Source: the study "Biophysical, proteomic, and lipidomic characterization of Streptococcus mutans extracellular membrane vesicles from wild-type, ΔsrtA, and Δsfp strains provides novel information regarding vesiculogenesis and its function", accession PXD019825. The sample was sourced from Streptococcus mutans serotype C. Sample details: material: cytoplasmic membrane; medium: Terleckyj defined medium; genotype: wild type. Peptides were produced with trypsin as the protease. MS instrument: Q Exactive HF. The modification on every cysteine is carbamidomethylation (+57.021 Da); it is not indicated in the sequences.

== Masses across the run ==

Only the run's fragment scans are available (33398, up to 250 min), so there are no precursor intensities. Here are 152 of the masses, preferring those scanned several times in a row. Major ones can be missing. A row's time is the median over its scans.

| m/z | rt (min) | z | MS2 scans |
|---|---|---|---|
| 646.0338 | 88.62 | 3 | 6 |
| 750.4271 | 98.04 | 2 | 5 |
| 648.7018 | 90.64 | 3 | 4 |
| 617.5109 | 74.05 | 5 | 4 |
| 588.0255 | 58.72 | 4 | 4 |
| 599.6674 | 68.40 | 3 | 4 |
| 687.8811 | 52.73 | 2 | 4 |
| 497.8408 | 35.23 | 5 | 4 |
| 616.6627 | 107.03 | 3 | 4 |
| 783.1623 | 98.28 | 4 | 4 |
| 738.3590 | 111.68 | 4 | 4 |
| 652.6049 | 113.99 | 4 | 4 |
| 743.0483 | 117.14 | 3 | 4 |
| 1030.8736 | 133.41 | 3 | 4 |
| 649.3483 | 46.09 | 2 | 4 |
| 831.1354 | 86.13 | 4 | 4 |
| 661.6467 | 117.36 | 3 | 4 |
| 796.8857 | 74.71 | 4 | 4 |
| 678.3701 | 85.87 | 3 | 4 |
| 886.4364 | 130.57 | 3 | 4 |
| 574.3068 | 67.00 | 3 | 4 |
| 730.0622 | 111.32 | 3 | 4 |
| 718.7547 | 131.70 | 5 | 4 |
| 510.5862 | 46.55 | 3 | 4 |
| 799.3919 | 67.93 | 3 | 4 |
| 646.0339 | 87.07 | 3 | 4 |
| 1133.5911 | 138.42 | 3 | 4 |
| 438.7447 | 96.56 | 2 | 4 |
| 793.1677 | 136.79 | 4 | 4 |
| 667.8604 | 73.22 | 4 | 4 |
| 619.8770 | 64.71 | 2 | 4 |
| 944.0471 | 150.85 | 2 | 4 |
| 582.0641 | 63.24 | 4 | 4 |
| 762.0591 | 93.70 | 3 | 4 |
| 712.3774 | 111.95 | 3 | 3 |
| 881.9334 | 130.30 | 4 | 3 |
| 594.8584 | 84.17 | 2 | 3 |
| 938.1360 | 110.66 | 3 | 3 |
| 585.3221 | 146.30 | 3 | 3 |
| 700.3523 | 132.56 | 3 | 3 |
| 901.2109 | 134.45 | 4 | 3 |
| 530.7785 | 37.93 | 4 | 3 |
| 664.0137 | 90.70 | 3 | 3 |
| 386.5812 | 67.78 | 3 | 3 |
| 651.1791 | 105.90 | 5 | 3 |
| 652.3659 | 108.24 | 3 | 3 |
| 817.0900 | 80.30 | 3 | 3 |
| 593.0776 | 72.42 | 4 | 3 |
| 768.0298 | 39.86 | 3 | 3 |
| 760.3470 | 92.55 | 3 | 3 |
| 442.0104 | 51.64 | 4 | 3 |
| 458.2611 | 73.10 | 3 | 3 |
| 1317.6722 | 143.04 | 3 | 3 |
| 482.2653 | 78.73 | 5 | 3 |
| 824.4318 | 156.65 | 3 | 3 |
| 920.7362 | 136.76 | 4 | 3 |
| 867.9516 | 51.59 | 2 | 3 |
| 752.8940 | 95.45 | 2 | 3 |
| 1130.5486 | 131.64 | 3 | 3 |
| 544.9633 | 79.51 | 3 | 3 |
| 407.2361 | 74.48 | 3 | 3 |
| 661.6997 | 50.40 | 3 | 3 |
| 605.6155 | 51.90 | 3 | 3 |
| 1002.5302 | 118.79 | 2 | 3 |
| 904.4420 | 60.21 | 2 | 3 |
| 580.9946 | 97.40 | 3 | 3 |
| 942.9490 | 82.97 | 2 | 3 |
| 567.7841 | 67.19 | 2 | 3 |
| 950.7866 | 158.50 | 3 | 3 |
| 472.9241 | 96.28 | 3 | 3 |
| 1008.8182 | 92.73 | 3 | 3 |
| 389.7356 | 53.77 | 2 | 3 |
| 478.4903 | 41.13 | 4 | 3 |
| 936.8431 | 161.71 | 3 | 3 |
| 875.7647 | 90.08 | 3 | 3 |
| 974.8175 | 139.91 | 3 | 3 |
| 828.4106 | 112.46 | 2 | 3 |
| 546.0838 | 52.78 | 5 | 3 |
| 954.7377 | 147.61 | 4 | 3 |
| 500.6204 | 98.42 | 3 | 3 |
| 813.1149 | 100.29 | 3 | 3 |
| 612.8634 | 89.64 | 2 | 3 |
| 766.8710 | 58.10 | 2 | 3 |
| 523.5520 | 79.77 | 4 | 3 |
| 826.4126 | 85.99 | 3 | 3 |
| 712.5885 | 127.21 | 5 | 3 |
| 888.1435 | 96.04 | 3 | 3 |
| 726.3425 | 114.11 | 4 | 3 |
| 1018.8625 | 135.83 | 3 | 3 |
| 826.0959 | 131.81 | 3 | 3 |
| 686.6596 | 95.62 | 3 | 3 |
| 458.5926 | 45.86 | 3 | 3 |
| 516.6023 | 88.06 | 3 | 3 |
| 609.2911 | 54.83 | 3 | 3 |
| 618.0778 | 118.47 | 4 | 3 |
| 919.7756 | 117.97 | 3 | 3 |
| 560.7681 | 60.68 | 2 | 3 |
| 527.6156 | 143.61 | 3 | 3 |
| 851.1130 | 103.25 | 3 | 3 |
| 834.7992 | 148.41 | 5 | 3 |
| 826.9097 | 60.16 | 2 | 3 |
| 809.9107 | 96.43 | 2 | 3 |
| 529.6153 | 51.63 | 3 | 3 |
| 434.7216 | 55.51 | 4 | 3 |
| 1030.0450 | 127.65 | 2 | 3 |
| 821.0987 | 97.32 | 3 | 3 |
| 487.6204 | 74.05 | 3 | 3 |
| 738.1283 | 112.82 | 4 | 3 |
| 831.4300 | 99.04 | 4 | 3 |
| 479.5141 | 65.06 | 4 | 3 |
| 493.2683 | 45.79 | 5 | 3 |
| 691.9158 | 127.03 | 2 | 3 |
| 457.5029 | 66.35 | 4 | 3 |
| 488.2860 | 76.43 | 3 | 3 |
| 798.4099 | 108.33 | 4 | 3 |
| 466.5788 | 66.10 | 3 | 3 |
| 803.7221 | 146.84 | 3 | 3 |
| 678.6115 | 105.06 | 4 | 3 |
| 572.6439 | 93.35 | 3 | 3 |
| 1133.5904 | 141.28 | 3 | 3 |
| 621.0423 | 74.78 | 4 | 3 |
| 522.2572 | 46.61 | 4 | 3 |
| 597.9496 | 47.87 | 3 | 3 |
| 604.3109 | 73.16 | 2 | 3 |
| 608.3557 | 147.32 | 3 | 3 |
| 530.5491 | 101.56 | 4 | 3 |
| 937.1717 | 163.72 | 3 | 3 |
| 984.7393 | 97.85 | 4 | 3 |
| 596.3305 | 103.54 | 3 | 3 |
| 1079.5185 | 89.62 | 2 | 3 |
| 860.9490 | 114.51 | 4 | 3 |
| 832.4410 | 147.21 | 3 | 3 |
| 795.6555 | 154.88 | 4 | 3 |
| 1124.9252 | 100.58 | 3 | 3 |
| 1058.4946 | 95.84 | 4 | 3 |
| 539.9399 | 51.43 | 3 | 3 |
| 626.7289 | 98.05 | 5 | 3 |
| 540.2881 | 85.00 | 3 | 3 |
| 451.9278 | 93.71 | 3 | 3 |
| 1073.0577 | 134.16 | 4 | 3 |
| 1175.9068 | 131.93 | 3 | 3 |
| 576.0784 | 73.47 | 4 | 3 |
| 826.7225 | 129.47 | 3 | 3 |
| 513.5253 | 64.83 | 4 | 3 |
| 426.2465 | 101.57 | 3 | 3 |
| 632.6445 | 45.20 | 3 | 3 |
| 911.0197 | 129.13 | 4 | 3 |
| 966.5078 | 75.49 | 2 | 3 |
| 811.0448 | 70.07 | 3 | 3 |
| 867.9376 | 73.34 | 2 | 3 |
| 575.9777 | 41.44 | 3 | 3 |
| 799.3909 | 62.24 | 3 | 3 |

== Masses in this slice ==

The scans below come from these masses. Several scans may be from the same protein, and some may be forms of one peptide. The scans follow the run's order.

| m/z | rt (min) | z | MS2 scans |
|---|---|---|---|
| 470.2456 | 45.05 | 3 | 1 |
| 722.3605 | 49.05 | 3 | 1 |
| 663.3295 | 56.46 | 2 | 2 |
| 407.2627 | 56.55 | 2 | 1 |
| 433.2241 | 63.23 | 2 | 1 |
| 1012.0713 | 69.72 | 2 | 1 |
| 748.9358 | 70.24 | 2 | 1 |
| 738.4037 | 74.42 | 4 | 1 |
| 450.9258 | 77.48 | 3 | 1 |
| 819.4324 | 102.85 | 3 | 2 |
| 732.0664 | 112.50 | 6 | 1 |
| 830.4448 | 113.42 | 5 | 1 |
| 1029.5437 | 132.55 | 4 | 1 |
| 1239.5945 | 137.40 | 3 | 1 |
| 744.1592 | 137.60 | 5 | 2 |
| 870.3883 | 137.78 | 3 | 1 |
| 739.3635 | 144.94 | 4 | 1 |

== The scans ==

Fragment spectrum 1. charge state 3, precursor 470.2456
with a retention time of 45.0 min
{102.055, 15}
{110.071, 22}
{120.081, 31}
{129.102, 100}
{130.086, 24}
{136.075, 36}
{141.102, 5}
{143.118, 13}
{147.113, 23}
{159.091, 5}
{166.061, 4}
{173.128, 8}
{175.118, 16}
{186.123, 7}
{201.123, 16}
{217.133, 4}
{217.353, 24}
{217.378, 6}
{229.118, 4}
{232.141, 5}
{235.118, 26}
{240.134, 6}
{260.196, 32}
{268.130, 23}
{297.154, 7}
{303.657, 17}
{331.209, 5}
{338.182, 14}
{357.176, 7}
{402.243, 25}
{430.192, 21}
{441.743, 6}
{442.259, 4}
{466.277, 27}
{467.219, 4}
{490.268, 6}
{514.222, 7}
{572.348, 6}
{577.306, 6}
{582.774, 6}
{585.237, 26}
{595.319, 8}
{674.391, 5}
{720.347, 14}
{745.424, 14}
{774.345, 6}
Peak assignments: 102.055 imm. E | 110.071 imm. H | 129.102 y1-H2O | 130.086 y1-NH3 | 147.113 y1 | 159.091 imm. W | 186.123 b2 | 260.196 y2 | 297.154 b3-H2O | 430.192 b4 | 441.743 y7^2+ | 490.268 y8^2+ | 674.391 y5 | 720.347 int PHAWLD | 745.424 y6
Leading candidate: GKEDPHAWLDLK (99%)
Protein: Metal ABC transporter substrate-binding lipoprotein SloC (sloC, Q9KIJ3)

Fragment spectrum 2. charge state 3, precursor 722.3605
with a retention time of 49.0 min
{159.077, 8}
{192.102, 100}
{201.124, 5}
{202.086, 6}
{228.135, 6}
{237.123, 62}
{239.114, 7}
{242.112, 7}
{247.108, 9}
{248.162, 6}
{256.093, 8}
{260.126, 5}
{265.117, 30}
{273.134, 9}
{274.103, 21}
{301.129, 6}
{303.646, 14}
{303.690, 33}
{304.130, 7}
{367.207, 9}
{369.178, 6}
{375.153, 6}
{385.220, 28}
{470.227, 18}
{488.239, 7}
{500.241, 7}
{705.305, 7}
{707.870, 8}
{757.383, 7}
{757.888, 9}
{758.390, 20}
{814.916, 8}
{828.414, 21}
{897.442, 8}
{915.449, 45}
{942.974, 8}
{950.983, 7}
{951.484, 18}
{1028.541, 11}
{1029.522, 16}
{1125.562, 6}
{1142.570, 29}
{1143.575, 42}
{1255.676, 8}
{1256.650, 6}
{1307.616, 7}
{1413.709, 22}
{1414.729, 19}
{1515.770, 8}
Peak assignments: 159.077 int TG | 201.124 int LS | 228.135 int LN | 237.123 a2 | 239.114 int HT | 242.112 y4-NH3^2+ | 247.108 b2-H2O | 248.162 y2 | 256.093 int GTD-H2O | 265.117 b2 | 274.103 int GTD | 304.130 b3-H2O | 367.207 y3-H2O | 385.220 y3 | 500.241 y4 | 757.383 y6 | 757.888 y14^2+ | 828.414 y7 | 897.442 y8-H2O | 915.449 y8 | 950.983 y18^2+ | 1028.541 y9 | 1125.562 y10-NH3 | 1142.570 y10 | 1255.676 y11 | 1413.709 y13
Leading candidate: YTGTDLTGTLNLSAEKDHTK (99%)
Protein: Osmoprotectant ABC transporter substrate-binding protein (IGS65_007395, A0AAX1K1X3)

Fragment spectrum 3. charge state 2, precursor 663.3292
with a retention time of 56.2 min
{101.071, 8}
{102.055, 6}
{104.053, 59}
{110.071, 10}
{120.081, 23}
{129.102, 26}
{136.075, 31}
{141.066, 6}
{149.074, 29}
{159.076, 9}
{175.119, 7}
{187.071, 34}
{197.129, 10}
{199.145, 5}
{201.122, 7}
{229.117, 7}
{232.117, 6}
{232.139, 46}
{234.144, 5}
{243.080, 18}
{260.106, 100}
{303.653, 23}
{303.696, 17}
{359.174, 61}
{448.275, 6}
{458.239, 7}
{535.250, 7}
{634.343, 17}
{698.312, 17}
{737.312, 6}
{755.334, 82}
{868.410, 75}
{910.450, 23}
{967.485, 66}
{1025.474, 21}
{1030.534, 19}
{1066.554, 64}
Peak assignments: 101.071 imm. Q | 104.053 imm. M | 136.075 imm. Y | 175.119 y1 | 199.145 int VV | 232.139 y2 | 243.080 b2-NH3 | 260.106 b2 | 359.174 b3 | 458.239 b4 | 535.250 y5 | 698.312 y6 | 737.312 y7-H2O | 755.334 y7 | 868.410 y8 | 967.485 y9 | 1066.554 y10
Leading candidate: MQVVLGYSTDGR (99%)
Protein: Osmoprotectant ABC transporter substrate-binding protein (IGS65_007395, A0AAX1K1X3)

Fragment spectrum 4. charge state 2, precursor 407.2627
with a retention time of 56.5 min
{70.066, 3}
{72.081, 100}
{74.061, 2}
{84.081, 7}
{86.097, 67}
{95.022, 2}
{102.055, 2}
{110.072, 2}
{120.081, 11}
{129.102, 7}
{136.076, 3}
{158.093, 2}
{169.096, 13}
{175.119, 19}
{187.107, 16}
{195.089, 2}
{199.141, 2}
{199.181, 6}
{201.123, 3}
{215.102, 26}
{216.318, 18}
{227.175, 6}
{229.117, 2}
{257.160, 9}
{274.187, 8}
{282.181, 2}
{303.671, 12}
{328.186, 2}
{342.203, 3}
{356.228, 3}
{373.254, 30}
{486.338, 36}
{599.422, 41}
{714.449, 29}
Peak assignments: 72.081 imm. V | 86.097 imm. L/I | 158.093 y1-NH3 | 175.119 y1 | 187.107 a2 | 199.181 int LL-CO | 201.123 int DL-CO | 215.102 b2 | 227.175 int LL | 229.117 int DL | 257.160 y2-NH3 | 274.187 y2 | 328.186 b3 | 342.203 int DLL | 356.228 y3-NH3 | 373.254 y3 | 486.338 y4 | 599.422 y5 | 714.449 y6
Leading candidate: VDLLVVR (99%)
Protein: Universal stress protein (IGS65_009305, A0AAX1K329)

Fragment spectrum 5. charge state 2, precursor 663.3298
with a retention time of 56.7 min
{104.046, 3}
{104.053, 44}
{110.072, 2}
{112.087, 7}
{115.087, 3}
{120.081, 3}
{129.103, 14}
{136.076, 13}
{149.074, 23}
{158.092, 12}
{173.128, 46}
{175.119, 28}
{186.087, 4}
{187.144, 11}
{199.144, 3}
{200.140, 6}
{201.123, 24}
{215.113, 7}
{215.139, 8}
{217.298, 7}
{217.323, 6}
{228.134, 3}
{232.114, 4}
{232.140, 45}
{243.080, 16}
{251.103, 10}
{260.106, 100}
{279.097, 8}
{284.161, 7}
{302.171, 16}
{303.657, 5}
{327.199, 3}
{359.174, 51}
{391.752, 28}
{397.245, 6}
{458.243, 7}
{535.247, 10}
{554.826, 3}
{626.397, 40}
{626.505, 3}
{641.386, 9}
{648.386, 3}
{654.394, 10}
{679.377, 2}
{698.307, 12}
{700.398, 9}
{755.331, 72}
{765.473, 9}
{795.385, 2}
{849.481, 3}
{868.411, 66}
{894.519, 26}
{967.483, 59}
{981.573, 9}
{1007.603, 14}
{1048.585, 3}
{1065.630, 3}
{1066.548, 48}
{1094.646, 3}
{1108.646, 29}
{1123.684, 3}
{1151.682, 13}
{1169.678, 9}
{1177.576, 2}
Same precursor as scan 3. The peaks in common include that scan's y1, y2, y5, y6, y7, y8, y9 and y10.
Peak assignments: 104.053 imm. M | 112.087 imm. R-NH3 | 136.076 imm. Y | 158.092 y1-NH3 | 175.119 y1 | 199.144 int VV | 200.140 int QV-CO | 215.113 y2-NH3 | 228.134 int QV | 232.114 a2 | 232.140 y2 | 243.080 b2-NH3 | 251.103 int YS | 260.106 b2 | 359.174 b3 | 458.243 b4 | 535.247 y5 | 698.307 y6 | 755.331 y7 | 868.411 y8 | 967.483 y9 | 1066.548 y10 | 1177.576 y11-NH3
Leading candidate: MQVVLGYSTDGR (99%)
Protein: Osmoprotectant ABC transporter substrate-binding protein (IGS65_007395, A0AAX1K1X3)
Probably co-isolated: SITLERPALLGR (2+), giving 201.123 b2 | 302.171 b3 | 626.397 y6 | 700.398 b6 | 981.573 b9 | 1151.682 b11

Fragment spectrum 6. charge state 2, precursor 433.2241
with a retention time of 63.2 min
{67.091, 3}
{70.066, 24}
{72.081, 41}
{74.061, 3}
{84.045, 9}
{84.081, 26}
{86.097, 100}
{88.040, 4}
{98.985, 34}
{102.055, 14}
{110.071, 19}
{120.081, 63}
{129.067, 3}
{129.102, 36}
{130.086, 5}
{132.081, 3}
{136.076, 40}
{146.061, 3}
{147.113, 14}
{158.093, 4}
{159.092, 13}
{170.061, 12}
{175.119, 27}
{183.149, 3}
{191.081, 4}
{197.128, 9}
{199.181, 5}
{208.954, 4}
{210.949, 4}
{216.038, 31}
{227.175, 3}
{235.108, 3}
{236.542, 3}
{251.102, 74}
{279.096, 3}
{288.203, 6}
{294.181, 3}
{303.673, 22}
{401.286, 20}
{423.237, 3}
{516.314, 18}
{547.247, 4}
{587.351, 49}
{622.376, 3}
Peak assignments: 86.097 imm. L/I | 88.040 a1 | 136.076 imm. Y | 158.093 y1-NH3 | 175.119 y1 | 199.181 int LL-CO | 227.175 int LL | 235.108 int YA | 251.102 a2 | 279.096 b2 | 288.203 y2 | 294.181 y5^2+ | 401.286 y3 | 516.314 y4 | 587.351 y5
Leading candidate: DYADLLR (99%)
Protein: Segregation and condensation protein B (scpB, Q7ZAK9)

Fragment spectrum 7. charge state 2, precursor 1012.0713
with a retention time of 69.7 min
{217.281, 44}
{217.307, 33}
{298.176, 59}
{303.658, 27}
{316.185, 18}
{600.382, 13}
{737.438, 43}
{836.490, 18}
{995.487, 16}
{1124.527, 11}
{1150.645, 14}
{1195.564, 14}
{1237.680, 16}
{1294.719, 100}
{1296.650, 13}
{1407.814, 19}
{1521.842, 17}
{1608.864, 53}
Peak assignments: 298.176 b3-H2O | 316.185 b3 | 600.382 y5 | 737.438 y6 | 1237.680 y11 | 1294.719 y12 | 1407.814 y13 | 1521.842 y14 | 1608.864 y15
Leading candidate: TTLVSNLGSTNVVHQALIR (90%)
Protein: Osmoprotectant ABC transporter substrate-binding protein (IGS65_007395, A0AAX1K1X3)

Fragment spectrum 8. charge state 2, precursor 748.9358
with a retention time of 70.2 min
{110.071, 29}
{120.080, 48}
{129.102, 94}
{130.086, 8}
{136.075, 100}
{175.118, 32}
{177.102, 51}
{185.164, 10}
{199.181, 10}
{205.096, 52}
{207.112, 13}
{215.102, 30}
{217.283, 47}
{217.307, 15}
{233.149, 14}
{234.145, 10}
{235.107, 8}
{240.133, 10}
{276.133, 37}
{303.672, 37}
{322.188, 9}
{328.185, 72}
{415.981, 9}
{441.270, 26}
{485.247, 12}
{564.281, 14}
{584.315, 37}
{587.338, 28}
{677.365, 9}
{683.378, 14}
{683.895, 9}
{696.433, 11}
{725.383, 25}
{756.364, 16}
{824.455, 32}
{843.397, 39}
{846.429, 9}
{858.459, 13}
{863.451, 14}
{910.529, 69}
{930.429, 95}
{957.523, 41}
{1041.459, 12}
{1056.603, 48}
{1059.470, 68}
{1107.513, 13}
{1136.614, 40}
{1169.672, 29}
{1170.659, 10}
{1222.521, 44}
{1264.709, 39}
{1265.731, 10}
Relative to scan 4, this peptide measures about 683.35 Da heavier. The peaks in common include that scan's b2 and b3. Moved by the same mass: scan 4's y1 to 858.459 (y7 here), y2 to 957.523 (y8 here), y3 to 1056.603 (y9 here), y4 to 1169.672 (y10 here).
Peak assignments: 215.102 b2 | 233.149 y2 | 328.185 b3 | 441.270 b4 | 587.338 y5 | 683.378 b12^2+ | 858.459 y7 | 910.529 b8 | 957.523 y8 | 1056.603 y9 | 1136.614 b10 | 1169.672 y10 | 1264.709 b11 | 1265.731 y11-NH3
Leading candidate: VDLLVVRDPEKTL (99%)
Protein: Universal stress protein (IGS65_009305, A0AAX1K329)
Probably co-isolated: GFAYESSGDVYFR (2+), giving 175.118 y1 | 205.096 b2 | 276.133 b3 | 322.188 y2 | 485.247 y3 | 584.315 y4 | 756.364 y6 | 843.397 y7 | 930.429 y8 | 1059.470 y9 | 1222.521 y10

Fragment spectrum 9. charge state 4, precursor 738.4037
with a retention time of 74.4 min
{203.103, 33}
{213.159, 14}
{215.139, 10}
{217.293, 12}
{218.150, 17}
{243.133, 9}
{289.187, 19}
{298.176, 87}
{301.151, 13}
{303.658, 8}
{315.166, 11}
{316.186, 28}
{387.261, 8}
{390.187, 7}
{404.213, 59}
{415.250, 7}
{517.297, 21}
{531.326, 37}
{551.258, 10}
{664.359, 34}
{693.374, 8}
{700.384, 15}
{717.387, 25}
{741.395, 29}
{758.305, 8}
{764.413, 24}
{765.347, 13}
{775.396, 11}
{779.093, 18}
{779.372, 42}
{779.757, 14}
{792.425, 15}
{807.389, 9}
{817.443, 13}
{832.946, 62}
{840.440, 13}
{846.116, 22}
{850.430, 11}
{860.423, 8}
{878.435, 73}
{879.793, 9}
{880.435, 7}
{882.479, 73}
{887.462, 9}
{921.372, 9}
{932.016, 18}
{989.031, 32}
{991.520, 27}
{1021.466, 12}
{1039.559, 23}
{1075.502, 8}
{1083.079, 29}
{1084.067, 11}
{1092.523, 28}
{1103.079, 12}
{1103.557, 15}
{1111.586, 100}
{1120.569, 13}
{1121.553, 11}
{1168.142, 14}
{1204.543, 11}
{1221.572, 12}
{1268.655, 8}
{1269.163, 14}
Peak assignments: 203.103 b2 | 213.159 int LV | 215.139 int TL | 298.176 b3-H2O | 301.151 int VSN | 315.166 y6-NH3^2+ | 316.186 b3 | 387.261 a4 | 415.250 b4 | 531.326 y5 | 693.374 y19^3+ | 700.384 y13^2+ | 717.387 y7 | 741.395 y21^3+ | 764.413 y14^2+ | 779.093 y22^3+ | 832.946 y15^2+ | 846.116 y24^3+ | 882.479 y16^2+ | 932.016 y17^2+ | 989.031 y18^2+ | 1039.559 y19^2+ | 1083.079 y20^2+ | 1103.079 y21-NH3^2+ | 1111.586 y21^2+ | 1168.142 y22^2+ | 1268.655 y24^2+ | 1269.163 y24^2+ iso1
Leading candidate: TTLVSNLGSTNVVHQALIRNDADIAATR (90%)
Protein: Osmoprotectant ABC transporter substrate-binding protein (IGS65_007395, A0AAX1K1X3)

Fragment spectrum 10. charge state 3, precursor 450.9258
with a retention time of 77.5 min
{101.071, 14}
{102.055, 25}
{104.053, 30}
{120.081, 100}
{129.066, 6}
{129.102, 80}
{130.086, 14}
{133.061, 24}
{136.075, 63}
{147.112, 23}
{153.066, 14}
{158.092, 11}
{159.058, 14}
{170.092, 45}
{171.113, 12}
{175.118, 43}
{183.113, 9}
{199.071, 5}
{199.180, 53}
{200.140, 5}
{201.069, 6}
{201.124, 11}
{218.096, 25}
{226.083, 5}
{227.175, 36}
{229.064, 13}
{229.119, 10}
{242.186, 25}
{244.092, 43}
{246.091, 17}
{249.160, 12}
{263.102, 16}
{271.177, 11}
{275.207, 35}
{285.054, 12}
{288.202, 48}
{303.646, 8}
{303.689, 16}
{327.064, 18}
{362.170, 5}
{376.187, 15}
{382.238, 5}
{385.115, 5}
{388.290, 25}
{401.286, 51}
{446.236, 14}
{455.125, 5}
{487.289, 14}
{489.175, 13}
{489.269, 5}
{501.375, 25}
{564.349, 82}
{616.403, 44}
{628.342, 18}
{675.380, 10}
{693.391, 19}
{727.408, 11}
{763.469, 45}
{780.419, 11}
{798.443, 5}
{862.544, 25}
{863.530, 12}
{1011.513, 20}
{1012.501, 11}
Peak assignments: 102.055 imm. E | 136.075 imm. Y | 158.092 y1-NH3 | 175.118 y1 | 199.180 a2 | 227.175 b2 | 271.177 y2-NH3 | 288.202 y2 | 401.286 y3 | 564.349 y4 | 675.380 y5-H2O | 693.391 y5 | 780.419 y6 | 1011.513 y9
Leading candidate: LLIGSSSEYILR (99%)
Protein: Universal stress protein (IGS65_009305, A0AAX1K329)
Probably co-isolated: NMDQVFDILKK (3+), giving 147.112 y1 | 246.091 b2 | 275.207 y2 | 388.290 y3 | 489.175 b4 | 501.375 y4 | 616.403 y5 | 763.469 y6

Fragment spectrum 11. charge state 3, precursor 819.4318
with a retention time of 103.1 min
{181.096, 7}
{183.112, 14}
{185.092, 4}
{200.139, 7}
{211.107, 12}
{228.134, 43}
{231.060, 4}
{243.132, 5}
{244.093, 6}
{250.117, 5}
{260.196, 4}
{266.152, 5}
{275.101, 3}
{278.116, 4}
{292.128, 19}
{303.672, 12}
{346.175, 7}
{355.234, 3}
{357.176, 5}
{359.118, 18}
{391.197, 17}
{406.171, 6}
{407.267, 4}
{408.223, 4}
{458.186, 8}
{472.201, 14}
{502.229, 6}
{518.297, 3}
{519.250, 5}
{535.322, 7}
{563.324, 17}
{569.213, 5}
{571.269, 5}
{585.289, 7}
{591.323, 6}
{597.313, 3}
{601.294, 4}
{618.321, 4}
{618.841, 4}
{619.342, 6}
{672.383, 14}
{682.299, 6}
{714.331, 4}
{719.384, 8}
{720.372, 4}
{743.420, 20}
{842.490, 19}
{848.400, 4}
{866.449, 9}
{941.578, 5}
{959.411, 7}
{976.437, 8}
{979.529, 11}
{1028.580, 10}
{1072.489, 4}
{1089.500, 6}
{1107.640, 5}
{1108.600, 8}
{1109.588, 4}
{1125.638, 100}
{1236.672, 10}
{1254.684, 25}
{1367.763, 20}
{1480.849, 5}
Peak assignments: 185.092 int PS | 200.139 a2 | 211.107 b2-NH3 | 228.134 b2 | 231.060 int DD | 243.132 int LE | 244.093 int DQ | 260.196 y2 | 292.128 int YQ | 355.234 int QLL | 357.176 int DQL | 359.118 int DDQ | 391.197 b3 | 406.171 int NYQ | 407.267 y3 | 458.186 int QVDD | 472.201 int DDQL | 502.229 b4-NH3 | 518.297 y4-NH3 | 519.250 b4 | 535.322 y4 | 563.324 y10^2+ | 591.323 int PSVVAH | 601.294 b5-NH3 | 618.321 b5 | 618.841 y11-H2O^2+ | 619.342 y11-H2O^2+ iso1 | 672.383 y5 | 743.420 y6 | 842.490 y7 | 959.411 b8-NH3 | 976.437 b8 | 1028.580 y9 | 1072.489 b9-NH3 | 1107.640 y10-H2O | 1108.600 y10-NH3 | 1125.638 y10 | 1236.672 y11-H2O | 1254.684 y11 | 1367.763 y12 | 1480.849 y13
Leading candidate: LNYQVDDQLLEPSVVAHQFLK (99%)
Protein: Osmoprotectant ABC transporter substrate-binding protein (IGS65_007395, A0AAX1K1X3)

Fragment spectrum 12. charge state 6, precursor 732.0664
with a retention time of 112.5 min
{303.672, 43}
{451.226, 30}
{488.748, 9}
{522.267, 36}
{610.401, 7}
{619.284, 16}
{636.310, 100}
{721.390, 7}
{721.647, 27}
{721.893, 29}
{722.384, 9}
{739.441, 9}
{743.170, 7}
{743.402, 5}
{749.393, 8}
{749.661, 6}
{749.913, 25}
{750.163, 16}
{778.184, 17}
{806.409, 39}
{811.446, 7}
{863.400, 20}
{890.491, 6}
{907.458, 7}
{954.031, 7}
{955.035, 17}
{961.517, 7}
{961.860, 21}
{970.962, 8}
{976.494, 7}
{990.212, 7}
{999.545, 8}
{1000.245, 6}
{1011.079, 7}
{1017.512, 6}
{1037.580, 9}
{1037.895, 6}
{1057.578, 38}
Peak assignments: 451.226 y3 | 522.267 y4 | 610.401 b5 | 619.284 y5-NH3 | 636.310 y5 | 739.441 b6 | 749.393 y6 | 806.409 y7 | 907.458 y8 | 954.031 b17^2+ | 961.517 b25^3+ | 1017.512 y10-H2O | 1057.578 b9
Leading candidate: VRQIIEFGNPKPLLATEIPEREHVDLIMLGATGLNAFER (90%)
Protein: Universal stress protein (IGS65_009305, A0AAX1K329)

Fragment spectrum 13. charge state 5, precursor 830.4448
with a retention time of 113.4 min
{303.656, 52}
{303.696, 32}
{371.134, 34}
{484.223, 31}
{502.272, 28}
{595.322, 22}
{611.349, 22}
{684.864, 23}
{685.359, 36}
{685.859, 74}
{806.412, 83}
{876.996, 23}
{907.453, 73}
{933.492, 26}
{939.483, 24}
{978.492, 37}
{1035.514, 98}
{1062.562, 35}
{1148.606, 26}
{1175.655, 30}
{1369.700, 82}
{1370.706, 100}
Peak assignments: 806.412 y7 | 907.453 y8 | 978.492 y9 | 1035.514 y10 | 1148.606 y11 | 1370.706 b24^2+
Leading candidate: QIIEFGNPKPLLATEIPEREHVDLIM[+15.9949]LGATGLNAFER (60%)
Protein: Universal stress protein (IGS65_009305, A0AAX1K329), if the peptide is right

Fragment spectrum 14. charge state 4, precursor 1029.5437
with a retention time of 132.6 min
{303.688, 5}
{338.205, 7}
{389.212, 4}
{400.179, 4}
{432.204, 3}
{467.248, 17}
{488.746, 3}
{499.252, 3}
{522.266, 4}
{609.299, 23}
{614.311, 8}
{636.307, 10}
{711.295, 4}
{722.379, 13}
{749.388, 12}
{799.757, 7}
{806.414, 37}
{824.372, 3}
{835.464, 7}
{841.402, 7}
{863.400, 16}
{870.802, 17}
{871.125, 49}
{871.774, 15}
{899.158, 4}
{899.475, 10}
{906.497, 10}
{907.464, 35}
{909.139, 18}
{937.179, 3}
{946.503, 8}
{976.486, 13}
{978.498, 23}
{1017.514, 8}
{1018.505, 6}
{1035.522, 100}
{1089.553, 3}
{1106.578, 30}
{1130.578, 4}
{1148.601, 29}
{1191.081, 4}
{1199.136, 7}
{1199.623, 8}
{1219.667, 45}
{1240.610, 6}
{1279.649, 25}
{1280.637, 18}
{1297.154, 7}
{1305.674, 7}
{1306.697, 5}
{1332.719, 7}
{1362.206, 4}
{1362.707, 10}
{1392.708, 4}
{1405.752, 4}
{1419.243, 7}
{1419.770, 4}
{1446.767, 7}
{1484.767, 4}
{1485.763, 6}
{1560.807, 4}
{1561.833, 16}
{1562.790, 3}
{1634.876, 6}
Relative to scan 12, this peptide measures about 272.21 Da lighter. The peaks in common include that scan's y4, y5, y6, y7 and y8.
Peak assignments: 338.205 b3 | 467.248 b4 | 522.266 y4 | 614.311 b5 | 636.307 y5 | 749.388 y6 | 806.414 y7 | 907.464 y8 | 978.498 y9 | 1017.514 y10-H2O | 1018.505 y10-NH3 | 1035.522 y10 | 1089.553 b10-H2O | 1130.578 y11-H2O | 1148.601 y11 | 1279.649 y12 | 1297.154 b23-NH3^2+ | 1305.674 b23^2+ | 1362.206 b24^2+ | 1362.707 b24^2+ iso1 | 1392.708 y13 | 1560.807 b28-NH3^2+ | 1634.876 b15
Leading candidate: [-17.0265]-QIIEFGNPKPLLATEIPEREHVDLIMLGATGLNAFER (90%)
Protein: Universal stress protein (IGS65_009305, A0AAX1K329)

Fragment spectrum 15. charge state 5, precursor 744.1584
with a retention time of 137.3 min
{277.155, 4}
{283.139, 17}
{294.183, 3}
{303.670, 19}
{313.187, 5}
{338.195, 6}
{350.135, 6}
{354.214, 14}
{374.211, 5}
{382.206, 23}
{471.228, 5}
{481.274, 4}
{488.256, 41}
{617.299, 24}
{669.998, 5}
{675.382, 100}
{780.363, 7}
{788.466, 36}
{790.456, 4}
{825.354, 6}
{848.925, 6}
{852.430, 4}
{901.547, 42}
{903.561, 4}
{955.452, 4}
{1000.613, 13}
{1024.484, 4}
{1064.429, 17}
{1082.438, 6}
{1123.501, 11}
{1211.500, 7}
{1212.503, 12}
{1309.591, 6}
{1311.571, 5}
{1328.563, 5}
Peak assignments: 313.187 b3 | 350.135 int DAY | 374.211 y3 | 382.206 b4-H2O | 471.228 y4-NH3 | 481.274 b5-H2O | 488.256 y4 | 617.299 y5 | 780.363 y6 | 1123.501 y9 | 1309.591 y11
Leading candidate: ALQSVATFDAYIYEKLEQEAHSVLDDYENQAR (60%)
Protein: Universal stress protein (IGS65_009305, A0AAX1K329), if the peptide is right

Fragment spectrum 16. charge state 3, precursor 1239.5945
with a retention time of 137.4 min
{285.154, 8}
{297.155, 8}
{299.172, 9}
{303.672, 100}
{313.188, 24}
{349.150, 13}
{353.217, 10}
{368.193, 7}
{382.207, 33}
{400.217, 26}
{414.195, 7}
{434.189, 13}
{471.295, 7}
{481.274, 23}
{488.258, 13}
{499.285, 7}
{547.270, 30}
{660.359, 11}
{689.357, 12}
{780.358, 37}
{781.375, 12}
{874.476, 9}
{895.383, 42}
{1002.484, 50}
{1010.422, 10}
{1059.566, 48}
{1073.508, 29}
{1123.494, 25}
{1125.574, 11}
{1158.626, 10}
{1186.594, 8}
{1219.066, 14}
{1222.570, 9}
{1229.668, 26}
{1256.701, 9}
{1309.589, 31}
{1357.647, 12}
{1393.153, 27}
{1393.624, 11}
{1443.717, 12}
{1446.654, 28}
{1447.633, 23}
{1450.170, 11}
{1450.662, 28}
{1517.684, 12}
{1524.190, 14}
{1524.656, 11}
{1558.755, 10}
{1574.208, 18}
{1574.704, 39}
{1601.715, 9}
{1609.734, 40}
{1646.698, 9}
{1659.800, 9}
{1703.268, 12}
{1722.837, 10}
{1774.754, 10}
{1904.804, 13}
Peak assignments: 313.188 b3 | 382.207 b4-H2O | 400.217 b4 | 481.274 b5-H2O | 488.258 y4 | 499.285 b5 | 780.358 y6 | 895.383 y7 | 1010.422 y8 | 1123.494 y9 | 1219.066 y20^2+ | 1222.570 y10 | 1309.589 y11 | 1443.717 b13 | 1446.654 y12 | 1450.170 y24^2+ | 1450.662 y24^2+ iso1 | 1517.684 y13 | 1574.208 y26^2+ | 1574.704 y26^2+ iso1 | 1609.734 y27^2+ | 1774.754 y15
Leading candidate: ALQSVATFDAYIYEKLEQEAHSVLDDYENQAR (99%)
Protein: Universal stress protein (IGS65_009305, A0AAX1K329)

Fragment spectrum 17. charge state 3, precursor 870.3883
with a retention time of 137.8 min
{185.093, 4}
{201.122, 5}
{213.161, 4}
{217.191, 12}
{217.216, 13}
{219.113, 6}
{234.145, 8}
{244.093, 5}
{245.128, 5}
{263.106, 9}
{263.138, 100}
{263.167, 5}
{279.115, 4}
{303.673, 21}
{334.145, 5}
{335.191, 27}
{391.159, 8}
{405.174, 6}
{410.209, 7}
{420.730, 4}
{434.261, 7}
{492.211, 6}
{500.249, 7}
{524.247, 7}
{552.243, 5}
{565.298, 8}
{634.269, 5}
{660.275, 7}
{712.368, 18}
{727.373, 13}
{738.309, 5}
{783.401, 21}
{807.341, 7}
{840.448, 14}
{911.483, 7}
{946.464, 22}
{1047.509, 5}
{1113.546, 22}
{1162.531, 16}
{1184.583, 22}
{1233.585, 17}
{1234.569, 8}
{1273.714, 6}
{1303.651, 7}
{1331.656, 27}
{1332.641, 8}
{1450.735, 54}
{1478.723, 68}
Peak assignments: 234.145 y2 | 263.106 b2 | 335.191 y3 | 391.159 b3 | 405.174 int PSYG | 434.261 y4 | 492.211 b4 | 552.243 int PSYGF | 565.298 y5 | 660.275 b5-H2O | 712.368 y6 | 783.401 y7 | 807.341 b6-H2O | 946.464 y8 | 1047.509 y9 | 1162.531 y10 | 1233.585 y11
Leading candidate: FDQTWFPSYGFADTYAFMVTSK (90%)
Protein: Osmoprotectant ABC transporter substrate-binding protein (IGS65_007395, A0AAX1K1X3)

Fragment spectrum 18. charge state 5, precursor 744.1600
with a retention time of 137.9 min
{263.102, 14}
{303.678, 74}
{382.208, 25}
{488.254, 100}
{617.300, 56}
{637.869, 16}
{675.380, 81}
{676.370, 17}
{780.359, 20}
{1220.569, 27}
Peak assignments: 263.102 int FD | 382.208 b4-H2O | 488.254 y4 | 617.300 y5 | 780.359 y6
Leading candidate: ALQSVATFDAYIYEKLEQEAHSVLDDYENQAR (60%)
Protein: Universal stress protein (IGS65_009305, A0AAX1K329), if the peptide is right

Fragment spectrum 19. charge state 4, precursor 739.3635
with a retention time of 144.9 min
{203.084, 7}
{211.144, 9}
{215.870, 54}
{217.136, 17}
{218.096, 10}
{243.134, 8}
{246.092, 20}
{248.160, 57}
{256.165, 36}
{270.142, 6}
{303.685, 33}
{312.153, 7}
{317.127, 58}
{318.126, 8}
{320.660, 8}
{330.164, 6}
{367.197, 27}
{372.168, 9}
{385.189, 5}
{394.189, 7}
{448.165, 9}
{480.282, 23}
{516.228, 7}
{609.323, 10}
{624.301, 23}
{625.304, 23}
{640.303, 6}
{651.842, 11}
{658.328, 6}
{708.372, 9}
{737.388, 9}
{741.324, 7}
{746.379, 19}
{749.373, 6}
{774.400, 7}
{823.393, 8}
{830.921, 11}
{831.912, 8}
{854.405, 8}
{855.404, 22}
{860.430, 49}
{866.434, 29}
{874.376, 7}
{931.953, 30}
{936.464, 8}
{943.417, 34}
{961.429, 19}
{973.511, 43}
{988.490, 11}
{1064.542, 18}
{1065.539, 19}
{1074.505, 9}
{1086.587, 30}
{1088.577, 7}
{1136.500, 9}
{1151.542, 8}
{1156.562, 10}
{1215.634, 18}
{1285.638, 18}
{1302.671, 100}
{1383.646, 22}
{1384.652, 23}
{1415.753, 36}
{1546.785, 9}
Peak assignments: 203.084 int AM | 218.096 int NM-CO | 243.134 int EL | 246.092 int NM | 256.165 b3 | 312.153 int ISE-H2O | 317.127 int MAN | 318.126 int TES | 330.164 int ISE | 367.197 y3 | 448.165 int MANM | 480.282 y4 | 609.323 y5 | 651.842 y11^2+ | 658.328 b7-H2O | 708.372 y12^2+ | 746.379 y6 | 830.921 y14^2+ | 860.430 y7 | 866.434 y15^2+ | 931.953 y16^2+ | 961.429 b10-H2O | 973.511 y8 | 988.490 y17^2+ | 1074.505 b11-H2O | 1086.587 y9 | 1215.634 y10 | 1285.638 y11-NH3 | 1302.671 y11 | 1415.753 y12 | 1546.785 y13
Leading candidate: IAAMSTTESSIMANMISELINHELGYK (99%)
Protein: Osmoprotectant ABC transporter substrate-binding protein (IGS65_007395, A0AAX1K1X3)

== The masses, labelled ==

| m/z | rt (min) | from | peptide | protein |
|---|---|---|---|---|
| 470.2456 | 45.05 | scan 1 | GKEDPHAWLDLK | sloC |
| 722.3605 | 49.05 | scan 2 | YTGTDLTGTLNLSAEKDHTK | Osmoprotectant ABC transporter substrate-binding protein (A0AAX1K1X3) |
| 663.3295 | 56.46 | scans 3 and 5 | MQVVLGYSTDGR | Osmoprotectant ABC transporter substrate-binding protein (A0AAX1K1X3) |
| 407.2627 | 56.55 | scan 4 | VDLLVVR | Universal stress protein (A0AAX1K329) |
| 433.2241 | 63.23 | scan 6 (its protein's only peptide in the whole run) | DYADLLR | scpB (rests on one peptide) |
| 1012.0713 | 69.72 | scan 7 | TTLVSNLGSTNVVHQALIR | Osmoprotectant ABC transporter substrate-binding protein (A0AAX1K1X3) |
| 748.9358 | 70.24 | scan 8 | VDLLVVRDPEKTL | Universal stress protein (A0AAX1K329) |
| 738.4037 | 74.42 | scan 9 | TTLVSNLGSTNVVHQALIRNDADIAATR | Osmoprotectant ABC transporter substrate-binding protein (A0AAX1K1X3) |
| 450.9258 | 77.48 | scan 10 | LLIGSSSEYILR | Universal stress protein (A0AAX1K329) |
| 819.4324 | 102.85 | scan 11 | LNYQVDDQLLEPSVVAHQFLK | Osmoprotectant ABC transporter substrate-binding protein (A0AAX1K1X3) |
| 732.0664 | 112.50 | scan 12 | VRQIIEFGNPKPLLATEIPEREHVDLIMLGATGLNAFER | Universal stress protein (A0AAX1K329) |
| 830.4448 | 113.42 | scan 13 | QIIEFGNPKPLLATEIPEREHVDLIM[+15.9949]LGATGLNAFER (uncertain) | Universal stress protein (A0AAX1K329), if the peptide is right |
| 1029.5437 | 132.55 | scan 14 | [-17.0265]-QIIEFGNPKPLLATEIPEREHVDLIMLGATGLNAFER | Universal stress protein (A0AAX1K329) |
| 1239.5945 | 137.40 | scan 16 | ALQSVATFDAYIYEKLEQEAHSVLDDYENQAR | Universal stress protein (A0AAX1K329) |
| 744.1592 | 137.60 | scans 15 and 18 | ALQSVATFDAYIYEKLEQEAHSVLDDYENQAR (uncertain) | Universal stress protein (A0AAX1K329), if the peptide is right |
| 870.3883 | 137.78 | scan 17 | FDQTWFPSYGFADTYAFMVTSK | Osmoprotectant ABC transporter substrate-binding protein (A0AAX1K1X3) |
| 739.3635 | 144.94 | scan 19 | IAAMSTTESSIMANMISELINHELGYK | Osmoprotectant ABC transporter substrate-binding protein (A0AAX1K1X3) |

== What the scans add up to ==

- Scans 2, 3, 5, 7, 9, 11, 17 and 19: 7 peptides of Osmoprotectant ABC transporter substrate-binding protein (IGS65_007395, A0AAX1K1X3). These scans cover residues 40-114, 127-148, 215-226 and 281-301 of its 311 residues.
- Scans 4, 8, 10, 12, 14 and 16: 6 peptides of Universal stress protein (IGS65_009305, A0AAX1K329). These scans cover residues 45-76, 83-133 and 137-149 of its 149 residues. Scans 13, 15 and 18 may belong here too.